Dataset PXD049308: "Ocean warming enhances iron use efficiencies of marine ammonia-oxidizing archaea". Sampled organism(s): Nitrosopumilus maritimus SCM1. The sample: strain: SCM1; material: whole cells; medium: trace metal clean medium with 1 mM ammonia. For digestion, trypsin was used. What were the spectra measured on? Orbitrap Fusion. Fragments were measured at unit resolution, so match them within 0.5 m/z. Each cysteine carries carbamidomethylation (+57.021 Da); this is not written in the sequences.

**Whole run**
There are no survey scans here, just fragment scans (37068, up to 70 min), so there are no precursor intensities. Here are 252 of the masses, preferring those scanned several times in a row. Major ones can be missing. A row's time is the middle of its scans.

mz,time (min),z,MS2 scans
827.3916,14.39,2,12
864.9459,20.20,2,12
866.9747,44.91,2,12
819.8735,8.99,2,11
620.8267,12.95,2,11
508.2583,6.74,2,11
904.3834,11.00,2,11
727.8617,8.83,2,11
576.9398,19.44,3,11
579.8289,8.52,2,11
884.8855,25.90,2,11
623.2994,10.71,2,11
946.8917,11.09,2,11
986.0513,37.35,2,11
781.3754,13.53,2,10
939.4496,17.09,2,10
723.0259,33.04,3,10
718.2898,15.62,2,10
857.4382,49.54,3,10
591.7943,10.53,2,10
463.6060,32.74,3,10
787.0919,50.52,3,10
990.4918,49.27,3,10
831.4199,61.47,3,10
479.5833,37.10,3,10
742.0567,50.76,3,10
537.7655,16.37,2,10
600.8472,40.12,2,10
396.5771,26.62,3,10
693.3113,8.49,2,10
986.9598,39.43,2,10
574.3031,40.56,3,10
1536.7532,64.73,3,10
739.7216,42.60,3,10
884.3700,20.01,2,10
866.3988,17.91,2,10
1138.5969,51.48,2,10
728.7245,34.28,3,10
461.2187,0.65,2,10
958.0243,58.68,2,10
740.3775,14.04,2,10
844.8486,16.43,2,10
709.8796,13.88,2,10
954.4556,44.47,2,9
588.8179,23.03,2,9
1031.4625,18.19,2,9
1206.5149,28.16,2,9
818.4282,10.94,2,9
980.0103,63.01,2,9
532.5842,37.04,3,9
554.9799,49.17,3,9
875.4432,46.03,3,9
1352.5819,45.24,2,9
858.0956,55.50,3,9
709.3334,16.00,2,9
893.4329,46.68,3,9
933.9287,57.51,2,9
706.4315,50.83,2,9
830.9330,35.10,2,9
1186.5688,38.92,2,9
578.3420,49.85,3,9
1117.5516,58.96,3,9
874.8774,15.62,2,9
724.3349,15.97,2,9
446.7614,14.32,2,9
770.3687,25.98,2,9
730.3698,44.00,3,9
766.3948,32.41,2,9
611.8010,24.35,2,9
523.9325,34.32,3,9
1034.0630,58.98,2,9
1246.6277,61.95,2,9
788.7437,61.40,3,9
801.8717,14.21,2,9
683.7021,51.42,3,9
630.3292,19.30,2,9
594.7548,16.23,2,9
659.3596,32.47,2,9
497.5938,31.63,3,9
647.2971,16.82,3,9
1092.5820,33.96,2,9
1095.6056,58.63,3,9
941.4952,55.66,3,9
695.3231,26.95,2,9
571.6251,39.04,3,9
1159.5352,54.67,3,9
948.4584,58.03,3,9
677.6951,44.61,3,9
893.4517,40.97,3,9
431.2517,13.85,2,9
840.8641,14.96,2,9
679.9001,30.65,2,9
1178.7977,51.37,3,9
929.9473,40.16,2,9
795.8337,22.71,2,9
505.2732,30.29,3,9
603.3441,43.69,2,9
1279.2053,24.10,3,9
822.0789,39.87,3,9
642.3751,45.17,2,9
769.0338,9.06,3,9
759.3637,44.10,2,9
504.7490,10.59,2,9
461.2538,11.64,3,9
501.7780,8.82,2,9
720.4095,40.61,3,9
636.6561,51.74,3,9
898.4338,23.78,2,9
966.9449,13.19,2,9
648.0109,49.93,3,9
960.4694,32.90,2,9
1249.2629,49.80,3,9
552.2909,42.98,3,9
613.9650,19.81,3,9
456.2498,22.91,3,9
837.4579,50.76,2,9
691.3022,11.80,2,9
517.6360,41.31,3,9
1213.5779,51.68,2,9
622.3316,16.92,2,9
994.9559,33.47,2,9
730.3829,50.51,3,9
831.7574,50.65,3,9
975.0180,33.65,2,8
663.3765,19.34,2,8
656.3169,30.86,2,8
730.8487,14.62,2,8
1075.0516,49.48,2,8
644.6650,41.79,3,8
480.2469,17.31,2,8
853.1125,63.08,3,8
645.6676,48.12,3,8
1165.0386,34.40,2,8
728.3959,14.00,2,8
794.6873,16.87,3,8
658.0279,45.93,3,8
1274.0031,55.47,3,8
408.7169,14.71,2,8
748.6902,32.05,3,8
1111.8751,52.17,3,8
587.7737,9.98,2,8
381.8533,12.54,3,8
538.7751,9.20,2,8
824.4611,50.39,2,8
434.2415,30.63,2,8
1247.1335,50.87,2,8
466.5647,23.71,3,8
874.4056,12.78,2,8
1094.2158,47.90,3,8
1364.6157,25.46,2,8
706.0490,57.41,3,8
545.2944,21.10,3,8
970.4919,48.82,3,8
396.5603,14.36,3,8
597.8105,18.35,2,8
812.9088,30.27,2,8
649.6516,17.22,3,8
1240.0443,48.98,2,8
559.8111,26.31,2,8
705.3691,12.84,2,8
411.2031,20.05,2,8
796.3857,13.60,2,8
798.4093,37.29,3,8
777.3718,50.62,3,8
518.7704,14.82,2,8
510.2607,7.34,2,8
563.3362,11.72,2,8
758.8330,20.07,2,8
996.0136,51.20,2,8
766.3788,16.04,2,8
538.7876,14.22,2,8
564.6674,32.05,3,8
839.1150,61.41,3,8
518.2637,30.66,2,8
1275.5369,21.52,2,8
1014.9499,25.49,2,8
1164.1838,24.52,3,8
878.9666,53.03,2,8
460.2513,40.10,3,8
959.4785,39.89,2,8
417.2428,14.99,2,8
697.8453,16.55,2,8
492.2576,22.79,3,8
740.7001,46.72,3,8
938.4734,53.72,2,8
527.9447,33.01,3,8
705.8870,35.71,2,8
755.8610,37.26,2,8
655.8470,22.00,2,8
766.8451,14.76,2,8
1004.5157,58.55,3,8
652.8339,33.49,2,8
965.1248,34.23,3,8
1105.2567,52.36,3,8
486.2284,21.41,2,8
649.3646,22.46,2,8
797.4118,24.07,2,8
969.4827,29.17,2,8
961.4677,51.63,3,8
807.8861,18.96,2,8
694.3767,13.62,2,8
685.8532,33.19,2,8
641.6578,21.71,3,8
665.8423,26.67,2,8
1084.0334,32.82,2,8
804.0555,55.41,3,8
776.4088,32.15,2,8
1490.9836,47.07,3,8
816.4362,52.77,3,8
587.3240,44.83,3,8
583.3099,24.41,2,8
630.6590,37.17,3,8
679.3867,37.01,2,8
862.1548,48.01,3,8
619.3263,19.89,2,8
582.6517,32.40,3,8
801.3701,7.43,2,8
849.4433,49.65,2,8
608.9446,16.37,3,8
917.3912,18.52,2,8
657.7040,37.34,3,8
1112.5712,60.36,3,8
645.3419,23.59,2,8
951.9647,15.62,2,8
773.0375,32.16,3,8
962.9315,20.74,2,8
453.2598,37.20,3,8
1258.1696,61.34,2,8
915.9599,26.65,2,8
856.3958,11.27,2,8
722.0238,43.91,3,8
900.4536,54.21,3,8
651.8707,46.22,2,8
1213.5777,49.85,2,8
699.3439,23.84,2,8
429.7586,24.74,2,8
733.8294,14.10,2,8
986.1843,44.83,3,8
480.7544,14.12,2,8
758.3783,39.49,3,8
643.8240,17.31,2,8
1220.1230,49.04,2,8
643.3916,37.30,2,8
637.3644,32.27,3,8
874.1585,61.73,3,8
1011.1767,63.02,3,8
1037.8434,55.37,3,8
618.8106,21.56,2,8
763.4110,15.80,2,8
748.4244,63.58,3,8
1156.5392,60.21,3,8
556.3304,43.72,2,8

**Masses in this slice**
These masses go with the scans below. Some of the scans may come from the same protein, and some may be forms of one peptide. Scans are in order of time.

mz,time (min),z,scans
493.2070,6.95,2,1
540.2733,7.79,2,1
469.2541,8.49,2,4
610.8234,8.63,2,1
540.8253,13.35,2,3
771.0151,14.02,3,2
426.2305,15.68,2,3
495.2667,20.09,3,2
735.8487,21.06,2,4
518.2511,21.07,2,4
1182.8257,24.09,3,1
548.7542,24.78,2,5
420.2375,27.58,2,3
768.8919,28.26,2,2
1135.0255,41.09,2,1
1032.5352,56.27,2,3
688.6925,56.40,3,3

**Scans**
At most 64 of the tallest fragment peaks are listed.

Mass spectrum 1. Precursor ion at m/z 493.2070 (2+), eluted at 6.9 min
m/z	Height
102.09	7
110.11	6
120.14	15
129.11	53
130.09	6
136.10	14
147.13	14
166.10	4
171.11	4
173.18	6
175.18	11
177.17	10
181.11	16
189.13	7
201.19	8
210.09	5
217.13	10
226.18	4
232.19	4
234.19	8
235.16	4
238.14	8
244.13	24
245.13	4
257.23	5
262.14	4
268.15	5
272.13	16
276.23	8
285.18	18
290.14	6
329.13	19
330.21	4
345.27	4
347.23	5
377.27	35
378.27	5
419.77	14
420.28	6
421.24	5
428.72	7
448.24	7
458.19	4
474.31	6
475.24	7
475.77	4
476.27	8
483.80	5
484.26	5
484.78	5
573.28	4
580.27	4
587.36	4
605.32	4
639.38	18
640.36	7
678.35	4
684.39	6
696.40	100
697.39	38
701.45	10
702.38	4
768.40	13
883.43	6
Identified fragments: {"y1": 175.18, "y2": 276.23, "y3": 377.27, "y5": 639.38, "y6": 696.40, "y7^2": 428.72, "b2": 290.14, "b3": 347.23, "y4-H2O": 474.31, "y4-NH3": 475.24, "y6-H2O": 678.35, "y7-H2O^2": 419.77, "b2-H2O": 272.13, "b3-H2O": 329.13, "b4-H2O": 476.27, "a1": 102.09, "a2": 262.14, "p-H2O^2": 484.26, "imm F": 120.14, "y3 isotope": 378.27, "y5 isotope": 640.36, "y6 isotope": 697.39}
Putative peptide: ECGFDTTR, probability 99%
From: Precorrin-6y C5,15-methyltransferase (Decarboxylating), CbiE subunit (Nmar_0005, A9A4Z6)

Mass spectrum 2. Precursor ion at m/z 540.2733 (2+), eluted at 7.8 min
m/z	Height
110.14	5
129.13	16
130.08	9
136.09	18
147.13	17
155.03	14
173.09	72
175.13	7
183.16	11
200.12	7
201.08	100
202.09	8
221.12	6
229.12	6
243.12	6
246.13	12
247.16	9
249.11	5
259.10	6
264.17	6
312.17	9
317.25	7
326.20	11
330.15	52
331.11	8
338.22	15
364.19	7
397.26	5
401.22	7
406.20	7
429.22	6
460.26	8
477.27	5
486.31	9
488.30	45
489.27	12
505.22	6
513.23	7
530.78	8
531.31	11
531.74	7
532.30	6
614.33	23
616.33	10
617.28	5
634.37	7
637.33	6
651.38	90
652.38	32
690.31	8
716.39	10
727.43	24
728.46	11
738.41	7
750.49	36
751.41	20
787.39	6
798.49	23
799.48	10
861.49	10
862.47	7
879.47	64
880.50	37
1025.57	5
Identified fragments: {"y1": 147.13, "y2": 246.13, "y3": 317.25, "y5": 488.30, "y6": 651.38, "y6^2": 326.20, "y7": 750.49, "y8": 879.47, "b2": 201.08, "b3": 330.15, "b4": 429.22, "y1-H2O": 129.13, "y2-NH3": 229.12, "y6-NH3": 634.37, "y8-H2O": 861.49, "b2-H2O": 183.16, "b3-H2O": 312.17, "a2": 173.09, "a4": 401.22, "p-H2O^2": 531.31, "imm Y": 136.09, "y5 isotope": 489.27, "y6 isotope": 652.38, "y7 isotope": 751.41, "y8 isotope": 880.50}
Putative peptide: AEEVYGNAVK, probability 99%
From: 2-hydroxy-3-oxopropionate reductase (Nmar_0635, A9A3A2)

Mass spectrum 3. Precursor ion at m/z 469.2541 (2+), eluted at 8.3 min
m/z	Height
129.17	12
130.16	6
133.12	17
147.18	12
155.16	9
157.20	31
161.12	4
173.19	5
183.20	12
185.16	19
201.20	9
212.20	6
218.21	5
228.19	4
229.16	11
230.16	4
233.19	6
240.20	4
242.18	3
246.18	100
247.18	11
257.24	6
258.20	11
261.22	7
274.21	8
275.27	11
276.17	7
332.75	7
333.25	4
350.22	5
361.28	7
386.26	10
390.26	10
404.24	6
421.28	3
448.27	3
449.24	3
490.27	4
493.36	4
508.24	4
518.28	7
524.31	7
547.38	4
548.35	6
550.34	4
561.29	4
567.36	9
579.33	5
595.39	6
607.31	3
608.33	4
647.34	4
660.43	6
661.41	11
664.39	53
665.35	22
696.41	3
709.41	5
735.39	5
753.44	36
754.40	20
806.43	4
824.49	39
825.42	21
Identified fragments: {"y1": 147.18, "y2": 246.18, "y3": 361.28, "y4": 524.31, "y5": 595.39, "y6": 696.41, "y7": 753.44, "y8": 824.49, "b2": 185.16, "b3": 242.18, "y1-H2O": 129.17, "y2-H2O": 228.19, "y2-NH3": 229.16, "y7-H2O": 735.39, "y8-H2O": 806.43, "a2": 157.20, "a5": 386.26, "a7": 664.39, "y7 isotope": 754.40, "y8 isotope": 825.42}
Putative peptide: IAGTAYDVK, probability 99%
From: Large ribosomal subunit protein eL43 (rpl37ae, A9A5D1)

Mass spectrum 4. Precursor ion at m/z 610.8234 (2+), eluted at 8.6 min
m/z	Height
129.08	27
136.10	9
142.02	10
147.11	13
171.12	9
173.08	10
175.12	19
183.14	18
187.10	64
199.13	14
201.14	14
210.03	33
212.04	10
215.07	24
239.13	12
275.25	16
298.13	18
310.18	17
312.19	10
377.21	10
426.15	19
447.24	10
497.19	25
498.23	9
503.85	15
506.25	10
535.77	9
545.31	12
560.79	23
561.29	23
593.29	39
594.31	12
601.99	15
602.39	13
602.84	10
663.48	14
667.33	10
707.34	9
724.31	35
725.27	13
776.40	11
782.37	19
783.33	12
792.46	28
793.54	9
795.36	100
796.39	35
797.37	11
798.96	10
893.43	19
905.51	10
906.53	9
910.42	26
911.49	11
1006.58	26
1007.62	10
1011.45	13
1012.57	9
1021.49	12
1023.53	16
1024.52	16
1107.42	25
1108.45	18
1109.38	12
Identified fragments: {"y1": 147.11, "y2": 275.25, "y6": 663.48, "y7": 792.46, "y8": 905.51, "y9": 1006.58, "y9^2": 503.85, "b2": 215.07, "y1-H2O": 129.08, "b3-H2O": 298.13, "a2": 187.10, "p-H2O^2": 601.99, "y7 isotope": 793.54, "y9 isotope": 1007.62}
Putative peptide: DVTLESSVDKK, probability 98%
From: Amidohydrolase (Nmar_1613, A9A631)

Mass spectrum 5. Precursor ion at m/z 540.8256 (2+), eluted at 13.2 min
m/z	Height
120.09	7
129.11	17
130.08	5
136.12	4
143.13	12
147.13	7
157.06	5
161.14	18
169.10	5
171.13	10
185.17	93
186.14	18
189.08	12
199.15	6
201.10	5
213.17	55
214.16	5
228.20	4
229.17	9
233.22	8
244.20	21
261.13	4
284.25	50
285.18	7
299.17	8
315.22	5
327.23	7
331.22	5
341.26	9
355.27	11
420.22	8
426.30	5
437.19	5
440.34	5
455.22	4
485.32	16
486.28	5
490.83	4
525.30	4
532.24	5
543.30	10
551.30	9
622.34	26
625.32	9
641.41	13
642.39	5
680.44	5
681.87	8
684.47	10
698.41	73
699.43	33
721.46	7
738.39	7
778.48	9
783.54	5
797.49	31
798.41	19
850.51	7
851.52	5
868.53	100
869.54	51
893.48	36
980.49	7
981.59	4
Identified fragments: {"y1": 147.13, "y2": 244.20, "y3": 331.22, "y5": 485.32, "y7": 641.41, "y8": 698.41, "y9": 797.49, "y10": 868.53, "b2": 213.17, "b3": 284.25, "b5": 440.34, "y1-H2O": 129.11, "y6-NH3": 525.30, "y8-H2O": 680.44, "y10-H2O": 850.51, "a2": 185.17, "a4": 355.27, "y5 isotope": 486.28, "y7 isotope": 642.39, "y8 isotope": 699.43, "y9 isotope": 798.41, "y10 isotope": 869.54}
Putative peptide: VIAVGVGPGSPK, probability 99%
From: Precorrin-6y C5,15-methyltransferase (Decarboxylating), CbiE subunit (Nmar_0005, A9A4Z6)

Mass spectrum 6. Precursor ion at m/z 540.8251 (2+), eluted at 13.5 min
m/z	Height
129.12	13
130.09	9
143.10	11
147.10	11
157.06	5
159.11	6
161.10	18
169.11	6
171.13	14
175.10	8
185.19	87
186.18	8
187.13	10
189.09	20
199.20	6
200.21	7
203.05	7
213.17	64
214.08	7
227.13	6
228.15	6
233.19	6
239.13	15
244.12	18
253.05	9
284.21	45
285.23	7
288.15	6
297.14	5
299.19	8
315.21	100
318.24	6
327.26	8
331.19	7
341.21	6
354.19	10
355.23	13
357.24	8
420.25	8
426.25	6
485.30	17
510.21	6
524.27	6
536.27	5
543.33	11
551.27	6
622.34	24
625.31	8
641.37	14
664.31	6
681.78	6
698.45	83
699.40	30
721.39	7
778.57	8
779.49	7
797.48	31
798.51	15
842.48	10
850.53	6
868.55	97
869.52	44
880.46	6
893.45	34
Same precursor as scan 5 and at about the same time. The peaks in common include that scan's y1, y2, y3, y5, y7, y8, y9 and y10.
Identified fragments: {"y1": 147.10, "y2": 244.12, "y3": 331.19, "y5": 485.30, "y7": 641.37, "y8": 698.45, "y9": 797.48, "y10": 868.55, "b2": 213.17, "b3": 284.21, "y1-H2O": 129.12, "y2-NH3": 227.13, "y6-H2O": 524.27, "y10-H2O": 850.53, "a2": 185.19, "a4": 355.23, "y8 isotope": 699.40, "y9 isotope": 798.51, "y10 isotope": 869.52}
Putative peptide: VIAVGVGPGSPK, probability 99%
From: Precorrin-6y C5,15-methyltransferase (Decarboxylating), CbiE subunit (Nmar_0005, A9A4Z6)

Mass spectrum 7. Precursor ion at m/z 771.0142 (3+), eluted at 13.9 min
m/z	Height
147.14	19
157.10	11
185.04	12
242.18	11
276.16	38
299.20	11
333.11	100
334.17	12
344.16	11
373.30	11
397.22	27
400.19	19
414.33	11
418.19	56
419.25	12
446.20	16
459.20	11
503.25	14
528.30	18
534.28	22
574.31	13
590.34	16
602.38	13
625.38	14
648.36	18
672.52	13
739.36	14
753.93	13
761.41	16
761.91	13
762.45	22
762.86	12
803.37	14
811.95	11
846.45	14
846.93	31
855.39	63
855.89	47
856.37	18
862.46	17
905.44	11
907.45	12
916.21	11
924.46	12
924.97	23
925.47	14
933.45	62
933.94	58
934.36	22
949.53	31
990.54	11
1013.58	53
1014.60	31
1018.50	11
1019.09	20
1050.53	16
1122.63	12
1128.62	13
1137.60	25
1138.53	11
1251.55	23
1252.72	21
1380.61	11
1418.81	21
Identified fragments: {"y1": 147.14, "y3": 397.22, "y4": 534.28, "y5": 648.36, "y6": 761.41, "y7": 862.46, "y8": 949.53, "y9": 1050.53, "y10": 1137.60, "y11": 1251.55, "y12": 1380.61, "y15^2": 811.95, "y16^2": 855.39, "y18^2": 933.45, "y20^2": 1018.50, "b2": 276.16, "b3": 333.11, "b4": 446.20, "b5": 503.25, "b6": 602.38, "y16-H2O^2": 846.45, "y18-H2O^2": 924.46, "a6": 574.31, "y11^3 or a4": 418.19, "y10 isotope": 1138.53, "y11 isotope": 1252.72}
Putative peptide: CDGIGVSGANENSTSTLNHYSK, probability 99%
From: Amidohydrolase (Nmar_1613, A9A631)

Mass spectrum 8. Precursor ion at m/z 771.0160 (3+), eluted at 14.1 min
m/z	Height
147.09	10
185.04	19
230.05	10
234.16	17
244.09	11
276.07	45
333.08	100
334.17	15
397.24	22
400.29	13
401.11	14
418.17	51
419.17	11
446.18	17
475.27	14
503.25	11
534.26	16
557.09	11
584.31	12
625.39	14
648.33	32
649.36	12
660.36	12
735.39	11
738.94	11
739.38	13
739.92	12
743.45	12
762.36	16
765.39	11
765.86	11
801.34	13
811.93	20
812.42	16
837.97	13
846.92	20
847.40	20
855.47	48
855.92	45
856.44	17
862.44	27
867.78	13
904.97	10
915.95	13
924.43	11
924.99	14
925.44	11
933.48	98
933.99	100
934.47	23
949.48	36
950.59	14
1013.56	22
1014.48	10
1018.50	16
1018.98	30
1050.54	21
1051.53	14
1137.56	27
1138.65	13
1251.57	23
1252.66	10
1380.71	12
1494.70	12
The same precursor as scan 7 and at about the same time. The peaks in common include that scan's y9, y10, y11, y12, y15^2, y16^2, y18^2 and y20^2.
Identified fragments: {"y1": 147.09, "y2": 234.16, "y3": 397.24, "y4": 534.26, "y5": 648.33, "y7": 862.44, "y8": 949.48, "y9": 1050.54, "y10": 1137.56, "y11": 1251.57, "y12": 1380.71, "y13": 1494.70, "y15^2": 811.93, "y16^2": 855.47, "y17^2": 904.97, "y18^2": 933.48, "y19^3": 660.36, "y20^2": 1018.98, "b2": 276.07, "b3": 333.08, "b4": 446.18, "b5": 503.25, "y6-H2O": 743.45, "y13-H2O^2": 738.94, "y18-H2O^2": 924.43, "b6-H2O": 584.31, "y11^3 or a4": 418.17, "y8^2 or a5": 475.27, "p-H2O^3": 765.39, "y5 isotope": 649.36, "y8 isotope": 950.59, "y9 isotope": 1051.53, "y10 isotope": 1138.65, "y11 isotope": 1252.66}
Putative peptide: CDGIGVSGANENSTSTLNHYSK, probability 99%
From: Amidohydrolase (Nmar_1613, A9A631)

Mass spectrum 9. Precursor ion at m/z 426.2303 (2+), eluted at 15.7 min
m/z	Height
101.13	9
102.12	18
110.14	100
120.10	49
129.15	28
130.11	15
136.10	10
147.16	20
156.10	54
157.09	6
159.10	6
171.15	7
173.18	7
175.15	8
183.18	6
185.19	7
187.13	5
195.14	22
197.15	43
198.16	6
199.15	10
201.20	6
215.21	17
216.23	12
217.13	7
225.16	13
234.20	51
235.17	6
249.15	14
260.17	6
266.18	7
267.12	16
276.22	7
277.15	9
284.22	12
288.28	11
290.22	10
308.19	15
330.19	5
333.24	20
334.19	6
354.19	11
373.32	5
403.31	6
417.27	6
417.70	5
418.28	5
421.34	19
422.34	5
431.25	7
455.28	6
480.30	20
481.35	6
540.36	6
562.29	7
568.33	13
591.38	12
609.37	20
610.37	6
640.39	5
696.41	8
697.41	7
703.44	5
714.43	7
Identified fragments: {"y1": 147.16, "y2": 234.20, "y3": 333.24, "y4": 480.30, "y5": 609.37, "y1-H2O": 129.15, "y5-H2O": 591.38, "b2-H2O": 225.16, "b3-H2O": 354.19, "a1": 102.12, "a2": 215.21, "p-H2O^2": 417.27, "imm F": 120.10, "y4 isotope": 481.35, "y5 isotope": 610.37}
Putative peptide: ELEFVSK, probability 99%
From: Amidohydrolase (Nmar_1613, A9A631)

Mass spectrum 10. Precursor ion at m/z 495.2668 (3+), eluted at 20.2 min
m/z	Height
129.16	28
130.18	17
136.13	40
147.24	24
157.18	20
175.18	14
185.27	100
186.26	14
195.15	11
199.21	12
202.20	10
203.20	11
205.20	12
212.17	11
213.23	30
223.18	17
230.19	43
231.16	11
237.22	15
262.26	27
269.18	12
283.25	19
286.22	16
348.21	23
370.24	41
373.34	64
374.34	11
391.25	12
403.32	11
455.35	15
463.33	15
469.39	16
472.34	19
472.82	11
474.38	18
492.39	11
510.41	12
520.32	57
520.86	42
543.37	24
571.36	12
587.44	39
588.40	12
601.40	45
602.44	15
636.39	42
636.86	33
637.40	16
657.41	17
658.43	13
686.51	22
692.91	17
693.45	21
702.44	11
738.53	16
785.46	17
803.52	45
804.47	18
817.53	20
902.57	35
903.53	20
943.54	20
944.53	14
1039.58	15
Identified fragments: {"y1": 147.24, "y2": 262.26, "y3": 391.25, "y5": 601.40, "y6": 702.44, "y7": 803.52, "y8": 902.57, "y9": 1039.58, "y9^2": 520.32, "y11^2": 636.39, "y12^2": 692.91, "b2": 213.23, "y1-H2O": 129.16, "a2": 185.27, "a3": 286.22, "y5 isotope": 602.44, "y7 isotope": 804.47, "y8 isotope": 903.53}
Putative peptide: VITMHVTTPIEDK, probability 99%
From: Precorrin-6y C5,15-methyltransferase (Decarboxylating), CbiE subunit (Nmar_0005, A9A4Z6)

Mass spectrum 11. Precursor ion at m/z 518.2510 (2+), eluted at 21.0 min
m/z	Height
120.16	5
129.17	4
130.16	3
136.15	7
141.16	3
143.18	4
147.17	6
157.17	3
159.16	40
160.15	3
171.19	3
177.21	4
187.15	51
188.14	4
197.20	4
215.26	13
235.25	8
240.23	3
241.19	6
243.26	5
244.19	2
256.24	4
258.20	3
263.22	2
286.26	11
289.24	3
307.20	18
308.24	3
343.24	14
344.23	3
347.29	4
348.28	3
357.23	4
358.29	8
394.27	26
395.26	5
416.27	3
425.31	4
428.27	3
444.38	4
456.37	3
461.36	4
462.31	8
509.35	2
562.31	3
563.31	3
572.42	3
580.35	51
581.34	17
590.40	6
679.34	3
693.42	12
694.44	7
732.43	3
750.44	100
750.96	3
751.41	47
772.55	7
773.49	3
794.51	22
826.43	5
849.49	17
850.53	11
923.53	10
Identified fragments: {"y1": 147.17, "y2": 307.20, "y3": 394.27, "y4": 580.35, "y5": 693.42, "y5^2": 347.29, "y6": 750.44, "y7": 849.49, "y7^2": 425.31, "b2": 187.15, "b3": 286.26, "b4": 343.24, "b5": 456.37, "y1-H2O": 129.17, "y2-H2O": 289.24, "y4-H2O": 562.31, "y4-NH3": 563.31, "y6-H2O": 732.43, "a3": 258.20, "p-H2O^2": 509.35, "y3 isotope": 395.26, "y4 isotope": 581.34, "y5 isotope": 694.44, "y7 isotope": 850.53}
Putative peptide: DAVGIWSCK, probability 99%
From: Large ribosomal subunit protein eL43 (rpl37ae, A9A5D1)

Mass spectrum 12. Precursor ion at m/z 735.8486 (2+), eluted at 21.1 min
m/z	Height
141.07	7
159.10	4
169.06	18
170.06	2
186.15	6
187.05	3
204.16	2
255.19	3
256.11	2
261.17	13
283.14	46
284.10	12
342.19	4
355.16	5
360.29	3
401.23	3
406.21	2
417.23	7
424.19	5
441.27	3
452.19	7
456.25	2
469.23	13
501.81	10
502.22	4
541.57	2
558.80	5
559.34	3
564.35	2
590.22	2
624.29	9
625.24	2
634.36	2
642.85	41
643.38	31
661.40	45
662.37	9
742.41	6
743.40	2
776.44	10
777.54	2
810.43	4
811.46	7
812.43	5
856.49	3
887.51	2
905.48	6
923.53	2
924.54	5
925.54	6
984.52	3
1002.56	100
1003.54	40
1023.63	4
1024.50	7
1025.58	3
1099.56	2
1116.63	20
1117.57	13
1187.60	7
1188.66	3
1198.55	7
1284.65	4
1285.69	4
Identified fragments: {"y2": 204.16, "y3": 261.17, "y4": 360.29, "y5": 417.23, "y6": 564.35, "y7": 661.40, "y8": 776.44, "y9": 905.48, "y10": 1002.56, "y10^2": 501.81, "y11": 1116.63, "y11^2": 558.80, "y12": 1187.60, "y13": 1284.65, "y13^2": 642.85, "b4": 355.16, "b5": 469.23, "b8": 810.43, "y2-H2O": 186.15, "y4-H2O": 342.19, "y9-H2O": 887.51, "y10-H2O": 984.52, "y11-NH3": 1099.56, "b2-H2O": 169.06, "b5-NH3": 452.19, "a2": 159.10, "a5": 441.27, "y7 isotope": 662.37, "y8 isotope": 777.54, "y10 isotope": 1003.54, "y11 isotope": 1117.57, "y12 isotope": 1188.66}
Putative peptide: GEPANPEDPFGVGGK, probability 99%
From: Cytochrome c oxidase subunit I (Nmar_0184, A9A1V9)

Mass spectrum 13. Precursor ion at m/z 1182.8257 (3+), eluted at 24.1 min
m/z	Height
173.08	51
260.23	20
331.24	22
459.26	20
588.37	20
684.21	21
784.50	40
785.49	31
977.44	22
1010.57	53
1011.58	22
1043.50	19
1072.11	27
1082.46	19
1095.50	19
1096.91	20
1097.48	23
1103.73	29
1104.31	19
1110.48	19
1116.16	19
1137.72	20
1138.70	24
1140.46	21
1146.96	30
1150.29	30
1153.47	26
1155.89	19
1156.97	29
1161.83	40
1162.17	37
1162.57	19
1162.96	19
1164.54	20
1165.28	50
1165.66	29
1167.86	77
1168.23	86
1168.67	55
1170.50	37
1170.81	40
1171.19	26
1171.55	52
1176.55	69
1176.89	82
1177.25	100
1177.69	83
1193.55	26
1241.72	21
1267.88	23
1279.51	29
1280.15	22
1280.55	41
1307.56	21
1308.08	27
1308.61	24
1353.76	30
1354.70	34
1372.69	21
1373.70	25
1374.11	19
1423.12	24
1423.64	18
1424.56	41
Identified fragments: nothing assigned
Putative peptide: unidentified

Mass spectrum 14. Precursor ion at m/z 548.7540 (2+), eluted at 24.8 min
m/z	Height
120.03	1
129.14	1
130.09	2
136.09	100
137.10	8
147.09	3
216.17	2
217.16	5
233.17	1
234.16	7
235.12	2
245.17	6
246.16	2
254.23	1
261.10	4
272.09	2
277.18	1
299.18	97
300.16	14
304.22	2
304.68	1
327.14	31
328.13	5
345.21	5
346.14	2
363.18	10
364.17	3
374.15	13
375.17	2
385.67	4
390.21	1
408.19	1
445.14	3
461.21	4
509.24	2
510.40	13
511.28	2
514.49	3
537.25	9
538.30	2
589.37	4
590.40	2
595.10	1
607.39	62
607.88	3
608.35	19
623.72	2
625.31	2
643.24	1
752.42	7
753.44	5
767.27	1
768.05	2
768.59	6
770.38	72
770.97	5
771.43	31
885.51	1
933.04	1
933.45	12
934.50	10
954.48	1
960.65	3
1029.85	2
Identified fragments: {"y1": 147.09, "y2": 234.16, "y3": 363.18, "y4": 510.40, "y5": 607.39, "y6": 770.38, "y6^2": 385.67, "y7": 933.45, "b2": 327.14, "y2-NH3": 217.16, "y3-H2O": 345.21, "y5-H2O": 589.37, "y6-H2O": 752.42, "a2": 299.18, "y3 isotope": 364.17, "y4 isotope": 511.28, "y5-H2O isotope": 590.40}
Putative peptide: YYYPFESK, probability 99%
From: Cytochrome c oxidase subunit I (Nmar_0184, A9A1V9)

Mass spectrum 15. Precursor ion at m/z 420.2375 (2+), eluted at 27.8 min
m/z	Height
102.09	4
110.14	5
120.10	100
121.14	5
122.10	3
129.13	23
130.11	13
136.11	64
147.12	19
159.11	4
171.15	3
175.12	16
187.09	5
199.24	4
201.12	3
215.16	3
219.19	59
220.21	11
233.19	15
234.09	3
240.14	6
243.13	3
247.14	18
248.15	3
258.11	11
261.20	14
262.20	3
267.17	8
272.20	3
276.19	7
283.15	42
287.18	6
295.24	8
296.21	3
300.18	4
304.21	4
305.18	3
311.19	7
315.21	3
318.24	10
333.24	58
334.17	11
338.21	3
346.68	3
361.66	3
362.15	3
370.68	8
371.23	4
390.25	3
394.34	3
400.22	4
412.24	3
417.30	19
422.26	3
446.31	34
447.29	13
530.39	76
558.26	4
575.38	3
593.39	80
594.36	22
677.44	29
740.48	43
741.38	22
Identified fragments: {"y1": 147.12, "y2": 276.19, "y3": 333.24, "y4": 446.31, "y5": 593.39, "y6": 740.48, "y6^2": 370.68, "b2": 247.14, "b3": 394.34, "y1-H2O": 129.13, "y2-H2O": 258.11, "y3-H2O": 315.21, "y5-H2O": 575.38, "a2": 219.19, "imm F": 120.10, "y4 isotope": 447.29, "y5 isotope": 594.36, "y6 isotope": 741.38}
Putative peptide: VFFLGEK, probability 99%
From: 2-hydroxy-3-oxopropionate reductase (Nmar_0635, A9A3A2)

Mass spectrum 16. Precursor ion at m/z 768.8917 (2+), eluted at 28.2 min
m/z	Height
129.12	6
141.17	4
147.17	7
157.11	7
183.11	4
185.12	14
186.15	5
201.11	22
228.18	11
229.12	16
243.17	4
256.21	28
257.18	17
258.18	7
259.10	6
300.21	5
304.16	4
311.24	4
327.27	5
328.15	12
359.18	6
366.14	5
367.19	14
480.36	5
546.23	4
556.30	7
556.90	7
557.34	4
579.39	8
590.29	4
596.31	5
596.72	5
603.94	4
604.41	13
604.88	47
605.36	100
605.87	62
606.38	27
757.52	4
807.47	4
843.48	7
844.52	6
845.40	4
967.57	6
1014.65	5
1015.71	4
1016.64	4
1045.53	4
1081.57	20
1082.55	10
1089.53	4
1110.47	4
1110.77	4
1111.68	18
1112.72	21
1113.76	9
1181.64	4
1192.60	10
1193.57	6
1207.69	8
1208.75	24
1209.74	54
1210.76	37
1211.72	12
Identified fragments: {"y1": 147.17, "y3": 367.19, "y4": 480.36, "y5": 579.39, "y7": 807.47, "y8": 967.57, "y9": 1081.57, "y10": 1209.74, "y10^2": 605.36, "b2": 229.12, "b3": 328.15, "b7": 845.40, "y1-H2O": 129.12, "y10-NH3": 1192.60, "a2": 201.11, "a3": 300.21, "y9 isotope": 1082.55, "y10-NH3 isotope": 1193.57, "y10 isotope": 1210.76}
Putative peptide: DIVQNCDIVIGYK, probability 99%
From: Precorrin-6y C5,15-methyltransferase (Decarboxylating), CbiE subunit (Nmar_0005, A9A4Z6)

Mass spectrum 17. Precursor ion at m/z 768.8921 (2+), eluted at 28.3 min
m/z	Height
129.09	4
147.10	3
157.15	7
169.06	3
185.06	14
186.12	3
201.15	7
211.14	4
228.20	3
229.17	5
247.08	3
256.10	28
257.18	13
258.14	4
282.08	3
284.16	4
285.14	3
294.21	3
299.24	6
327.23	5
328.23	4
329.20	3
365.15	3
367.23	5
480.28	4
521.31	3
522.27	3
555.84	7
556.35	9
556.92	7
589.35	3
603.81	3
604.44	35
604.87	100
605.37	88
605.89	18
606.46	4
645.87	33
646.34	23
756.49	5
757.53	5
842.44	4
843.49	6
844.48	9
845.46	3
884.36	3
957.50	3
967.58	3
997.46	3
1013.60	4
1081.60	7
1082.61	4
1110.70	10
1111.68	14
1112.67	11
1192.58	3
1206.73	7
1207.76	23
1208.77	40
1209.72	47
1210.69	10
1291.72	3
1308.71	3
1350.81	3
The same precursor as scan 16 and at about the same time. The peaks in common include that scan's b2, y1, y3, y4, y8, y9, y10 and y10^2.
Identified fragments: {"y1": 147.10, "y3": 367.23, "y4": 480.28, "y8": 967.58, "y9": 1081.60, "y10": 1209.72, "y10^2": 605.37, "y11": 1308.71, "b2": 229.17, "y1-H2O": 129.09, "y10-NH3": 1192.58, "y11-NH3": 1291.72, "y11-H2O^2": 645.87, "b2-H2O": 211.14, "a2": 201.15, "y9 isotope": 1082.61, "y10 isotope": 1210.69}
Putative peptide: DIVQNCDIVIGYK, probability 99%
From: Precorrin-6y C5,15-methyltransferase (Decarboxylating), CbiE subunit (Nmar_0005, A9A4Z6)

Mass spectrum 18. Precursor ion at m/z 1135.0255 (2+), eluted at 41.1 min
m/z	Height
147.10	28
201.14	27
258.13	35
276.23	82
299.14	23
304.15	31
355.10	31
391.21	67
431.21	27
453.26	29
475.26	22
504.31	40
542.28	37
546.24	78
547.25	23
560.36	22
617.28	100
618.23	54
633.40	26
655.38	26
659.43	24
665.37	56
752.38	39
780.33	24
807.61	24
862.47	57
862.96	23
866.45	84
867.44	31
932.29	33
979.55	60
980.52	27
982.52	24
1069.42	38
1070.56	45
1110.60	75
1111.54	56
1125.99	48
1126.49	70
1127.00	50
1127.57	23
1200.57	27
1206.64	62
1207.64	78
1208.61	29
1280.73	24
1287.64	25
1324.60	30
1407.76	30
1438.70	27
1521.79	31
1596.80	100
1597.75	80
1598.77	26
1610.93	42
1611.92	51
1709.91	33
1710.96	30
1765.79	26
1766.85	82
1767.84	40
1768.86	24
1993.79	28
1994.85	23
Identified fragments: {"y3": 453.26, "y5": 665.37, "y6": 752.38, "y7": 866.45, "y8": 979.55, "y9": 1110.60, "y12": 1438.70, "y14": 1596.80, "y15": 1709.91, "y16": 1766.85, "b6": 560.36, "y2-H2O": 304.15, "b6-H2O": 542.28, "b7-H2O": 655.38, "a5": 475.26, "p-H2O^2": 1126.49, "y7 isotope": 867.44, "y8 isotope": 980.52, "y9 isotope": 1111.54, "y14 isotope": 1597.75, "y15 isotope": 1710.96, "y16 isotope": 1767.84}
Putative peptide: AGCTLGLGTDNVMINSPDMFR, probability 99%
From: Amidohydrolase (Nmar_1613, A9A631)

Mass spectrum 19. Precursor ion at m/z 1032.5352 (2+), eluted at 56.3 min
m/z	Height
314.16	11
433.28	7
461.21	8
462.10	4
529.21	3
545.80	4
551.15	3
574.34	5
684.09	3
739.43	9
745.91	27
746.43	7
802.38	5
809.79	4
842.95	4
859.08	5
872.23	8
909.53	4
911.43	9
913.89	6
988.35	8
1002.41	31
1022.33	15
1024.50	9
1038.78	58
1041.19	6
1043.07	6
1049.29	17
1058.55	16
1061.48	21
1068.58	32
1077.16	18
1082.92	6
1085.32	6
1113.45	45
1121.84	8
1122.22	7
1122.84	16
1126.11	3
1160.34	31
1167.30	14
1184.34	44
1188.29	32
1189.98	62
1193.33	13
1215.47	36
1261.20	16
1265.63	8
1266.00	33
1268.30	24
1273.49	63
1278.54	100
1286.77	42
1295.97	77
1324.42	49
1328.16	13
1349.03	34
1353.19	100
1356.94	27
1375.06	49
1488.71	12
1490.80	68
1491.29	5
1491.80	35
Identified fragments: {"y6": 739.43, "y8": 911.43, "y9": 1024.50, "y11": 1265.63, "y14": 1490.80, "y14^2": 745.91, "y15^2": 802.38, "b3": 314.16, "b4": 461.21, "b5": 574.34, "b9-H2O": 909.53, "a4": 433.28}
Putative peptide: AELFLPGAQIIGDAMTFNR, probability 90%
From: Cytochrome c oxidase subunit I (Nmar_0184, A9A1V9)

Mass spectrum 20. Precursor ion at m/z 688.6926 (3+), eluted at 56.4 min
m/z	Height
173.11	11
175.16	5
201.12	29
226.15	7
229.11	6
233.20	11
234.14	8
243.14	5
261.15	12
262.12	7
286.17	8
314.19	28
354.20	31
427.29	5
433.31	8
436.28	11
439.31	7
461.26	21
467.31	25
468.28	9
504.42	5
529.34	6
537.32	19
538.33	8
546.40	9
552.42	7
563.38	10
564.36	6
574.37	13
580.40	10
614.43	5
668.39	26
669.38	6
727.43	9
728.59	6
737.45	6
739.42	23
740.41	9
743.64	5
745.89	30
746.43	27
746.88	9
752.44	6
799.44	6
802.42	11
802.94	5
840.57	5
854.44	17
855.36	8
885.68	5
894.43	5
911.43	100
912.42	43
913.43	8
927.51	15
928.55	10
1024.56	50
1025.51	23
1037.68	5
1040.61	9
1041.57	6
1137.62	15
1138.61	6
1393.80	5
The same neutral mass as scan 19, in a different charge state and at about the same time. Shared peaks include scan 19's b3, b4, b5, y6, y8, y9, y14^2 and y15^2.
Identified fragments: {"y1": 175.16, "y3": 436.28, "y4": 537.32, "y5": 668.39, "y6": 739.42, "y7": 854.44, "y8": 911.43, "y9": 1024.56, "y10": 1137.62, "y13": 1393.80, "y14^2": 745.89, "y15^2": 802.42, "b2": 201.12, "b3": 314.19, "b4": 461.26, "b5": 574.37, "b8": 799.44, "b9": 927.51, "b10": 1040.61, "y8-NH3": 894.43, "a2": 173.11, "a3": 286.17, "a4": 433.31, "a5": 546.40, "y4 isotope": 538.33, "y5 isotope": 669.38, "y6 isotope": 740.41, "y7 isotope": 855.36, "y8 isotope": 912.42, "b9 isotope": 928.55, "y9 isotope": 1025.51, "b10 isotope": 1041.57, "y10 isotope": 1138.61}
Putative peptide: AELFLPGAQIIGDAMTFNR, probability 99%
From: Cytochrome c oxidase subunit I (Nmar_0184, A9A1V9)

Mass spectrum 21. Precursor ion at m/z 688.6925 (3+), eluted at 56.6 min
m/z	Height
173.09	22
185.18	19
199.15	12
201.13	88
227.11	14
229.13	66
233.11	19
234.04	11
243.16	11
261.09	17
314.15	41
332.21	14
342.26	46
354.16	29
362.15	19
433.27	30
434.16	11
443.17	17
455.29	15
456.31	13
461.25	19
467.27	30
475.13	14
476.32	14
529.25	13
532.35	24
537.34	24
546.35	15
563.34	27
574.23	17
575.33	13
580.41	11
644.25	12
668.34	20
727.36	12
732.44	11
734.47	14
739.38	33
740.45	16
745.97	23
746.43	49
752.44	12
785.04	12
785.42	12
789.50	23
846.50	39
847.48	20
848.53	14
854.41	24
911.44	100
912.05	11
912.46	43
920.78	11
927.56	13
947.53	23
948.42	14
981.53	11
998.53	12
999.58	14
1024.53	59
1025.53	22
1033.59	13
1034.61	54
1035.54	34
Same neutral mass as scan 19, in a different charge state and at about the same time. Shared peaks include that scan's b3, b4, y6, y8, y9 and y14^2.
Identified fragments: {"y4": 537.34, "y5": 668.34, "y6": 739.38, "y7": 854.41, "y8": 911.44, "y9": 1024.53, "y14^2": 745.97, "b2": 201.13, "b3": 314.15, "b4": 461.25, "b9": 927.56, "b9-H2O^2": 455.29, "a2": 173.09, "a4": 433.27, "a5": 546.35, "y6 isotope": 740.45, "y9 isotope": 1025.53}
Putative peptide: AELFLPGAQIIGDAMTFNR, probability 99%
From: Cytochrome c oxidase subunit I (Nmar_0184, A9A1V9)

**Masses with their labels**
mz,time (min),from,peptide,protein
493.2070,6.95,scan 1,ECGFDTTR,"Precorrin-6y C5,15-methyltransferase (Decarboxylating), CbiE subunit (A9A4Z6)"
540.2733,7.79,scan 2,AEEVYGNAVK,2-hydroxy-3-oxopropionate reductase (A9A3A2)
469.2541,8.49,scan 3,IAGTAYDVK,rpl37ae
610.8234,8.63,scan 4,DVTLESSVDKK,Amidohydrolase (A9A631)
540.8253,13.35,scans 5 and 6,VIAVGVGPGSPK,"Precorrin-6y C5,15-methyltransferase (Decarboxylating), CbiE subunit (A9A4Z6)"
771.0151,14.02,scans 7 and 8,CDGIGVSGANENSTSTLNHYSK,Amidohydrolase (A9A631)
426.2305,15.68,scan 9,ELEFVSK,Amidohydrolase (A9A631)
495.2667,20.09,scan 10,VITMHVTTPIEDK,"Precorrin-6y C5,15-methyltransferase (Decarboxylating), CbiE subunit (A9A4Z6)"
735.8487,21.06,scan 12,GEPANPEDPFGVGGK,Cytochrome c oxidase subunit I (A9A1V9)
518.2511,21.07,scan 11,DAVGIWSCK,rpl37ae
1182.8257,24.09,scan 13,no label,-
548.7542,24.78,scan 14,YYYPFESK,Cytochrome c oxidase subunit I (A9A1V9)
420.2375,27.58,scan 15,VFFLGEK,2-hydroxy-3-oxopropionate reductase (A9A3A2)
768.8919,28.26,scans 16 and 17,DIVQNCDIVIGYK,"Precorrin-6y C5,15-methyltransferase (Decarboxylating), CbiE subunit (A9A4Z6)"
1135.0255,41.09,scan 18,AGCTLGLGTDNVMINSPDMFR,Amidohydrolase (A9A631)
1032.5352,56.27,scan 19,AELFLPGAQIIGDAMTFNR,Cytochrome c oxidase subunit I (A9A1V9)
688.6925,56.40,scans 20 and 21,AELFLPGAQIIGDAMTFNR,Cytochrome c oxidase subunit I (A9A1V9)

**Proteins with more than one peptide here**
- Scans 1, 5, 6, 10, 16 and 17: 4 peptides of Precorrin-6y C5,15-methyltransferase (Decarboxylating), CbiE subunit (Nmar_0005, A9A4Z6). These scans cover residues 4-15, 23-35, 125-137 and 177-184 of its 238 residues.
- Scans 2 and 15: 2 peptides of 2-hydroxy-3-oxopropionate reductase (Nmar_0635, A9A3A2). These scans cover residues 158-164 and 261-270 of its 292 residues.
- Scans 3 and 11: 2 peptides of Large ribosomal subunit protein eL43 (rpl37ae, A9A5D1). These scans cover residues 47-55 and 61-69 of its 70 residues.
- Scans 4, 7, 8, 9 and 18: 4 peptides of Amidohydrolase (Nmar_1613, A9A631). These scans cover residues 13-19, 70-80, 180-201 and 284-304 of its 396 residues.
- Scans 12, 14, 19, 20 and 21: 3 peptides of Cytochrome c oxidase subunit I (Nmar_0184, A9A1V9). These scans cover residues 47-65 and 482-504 of its 508 residues.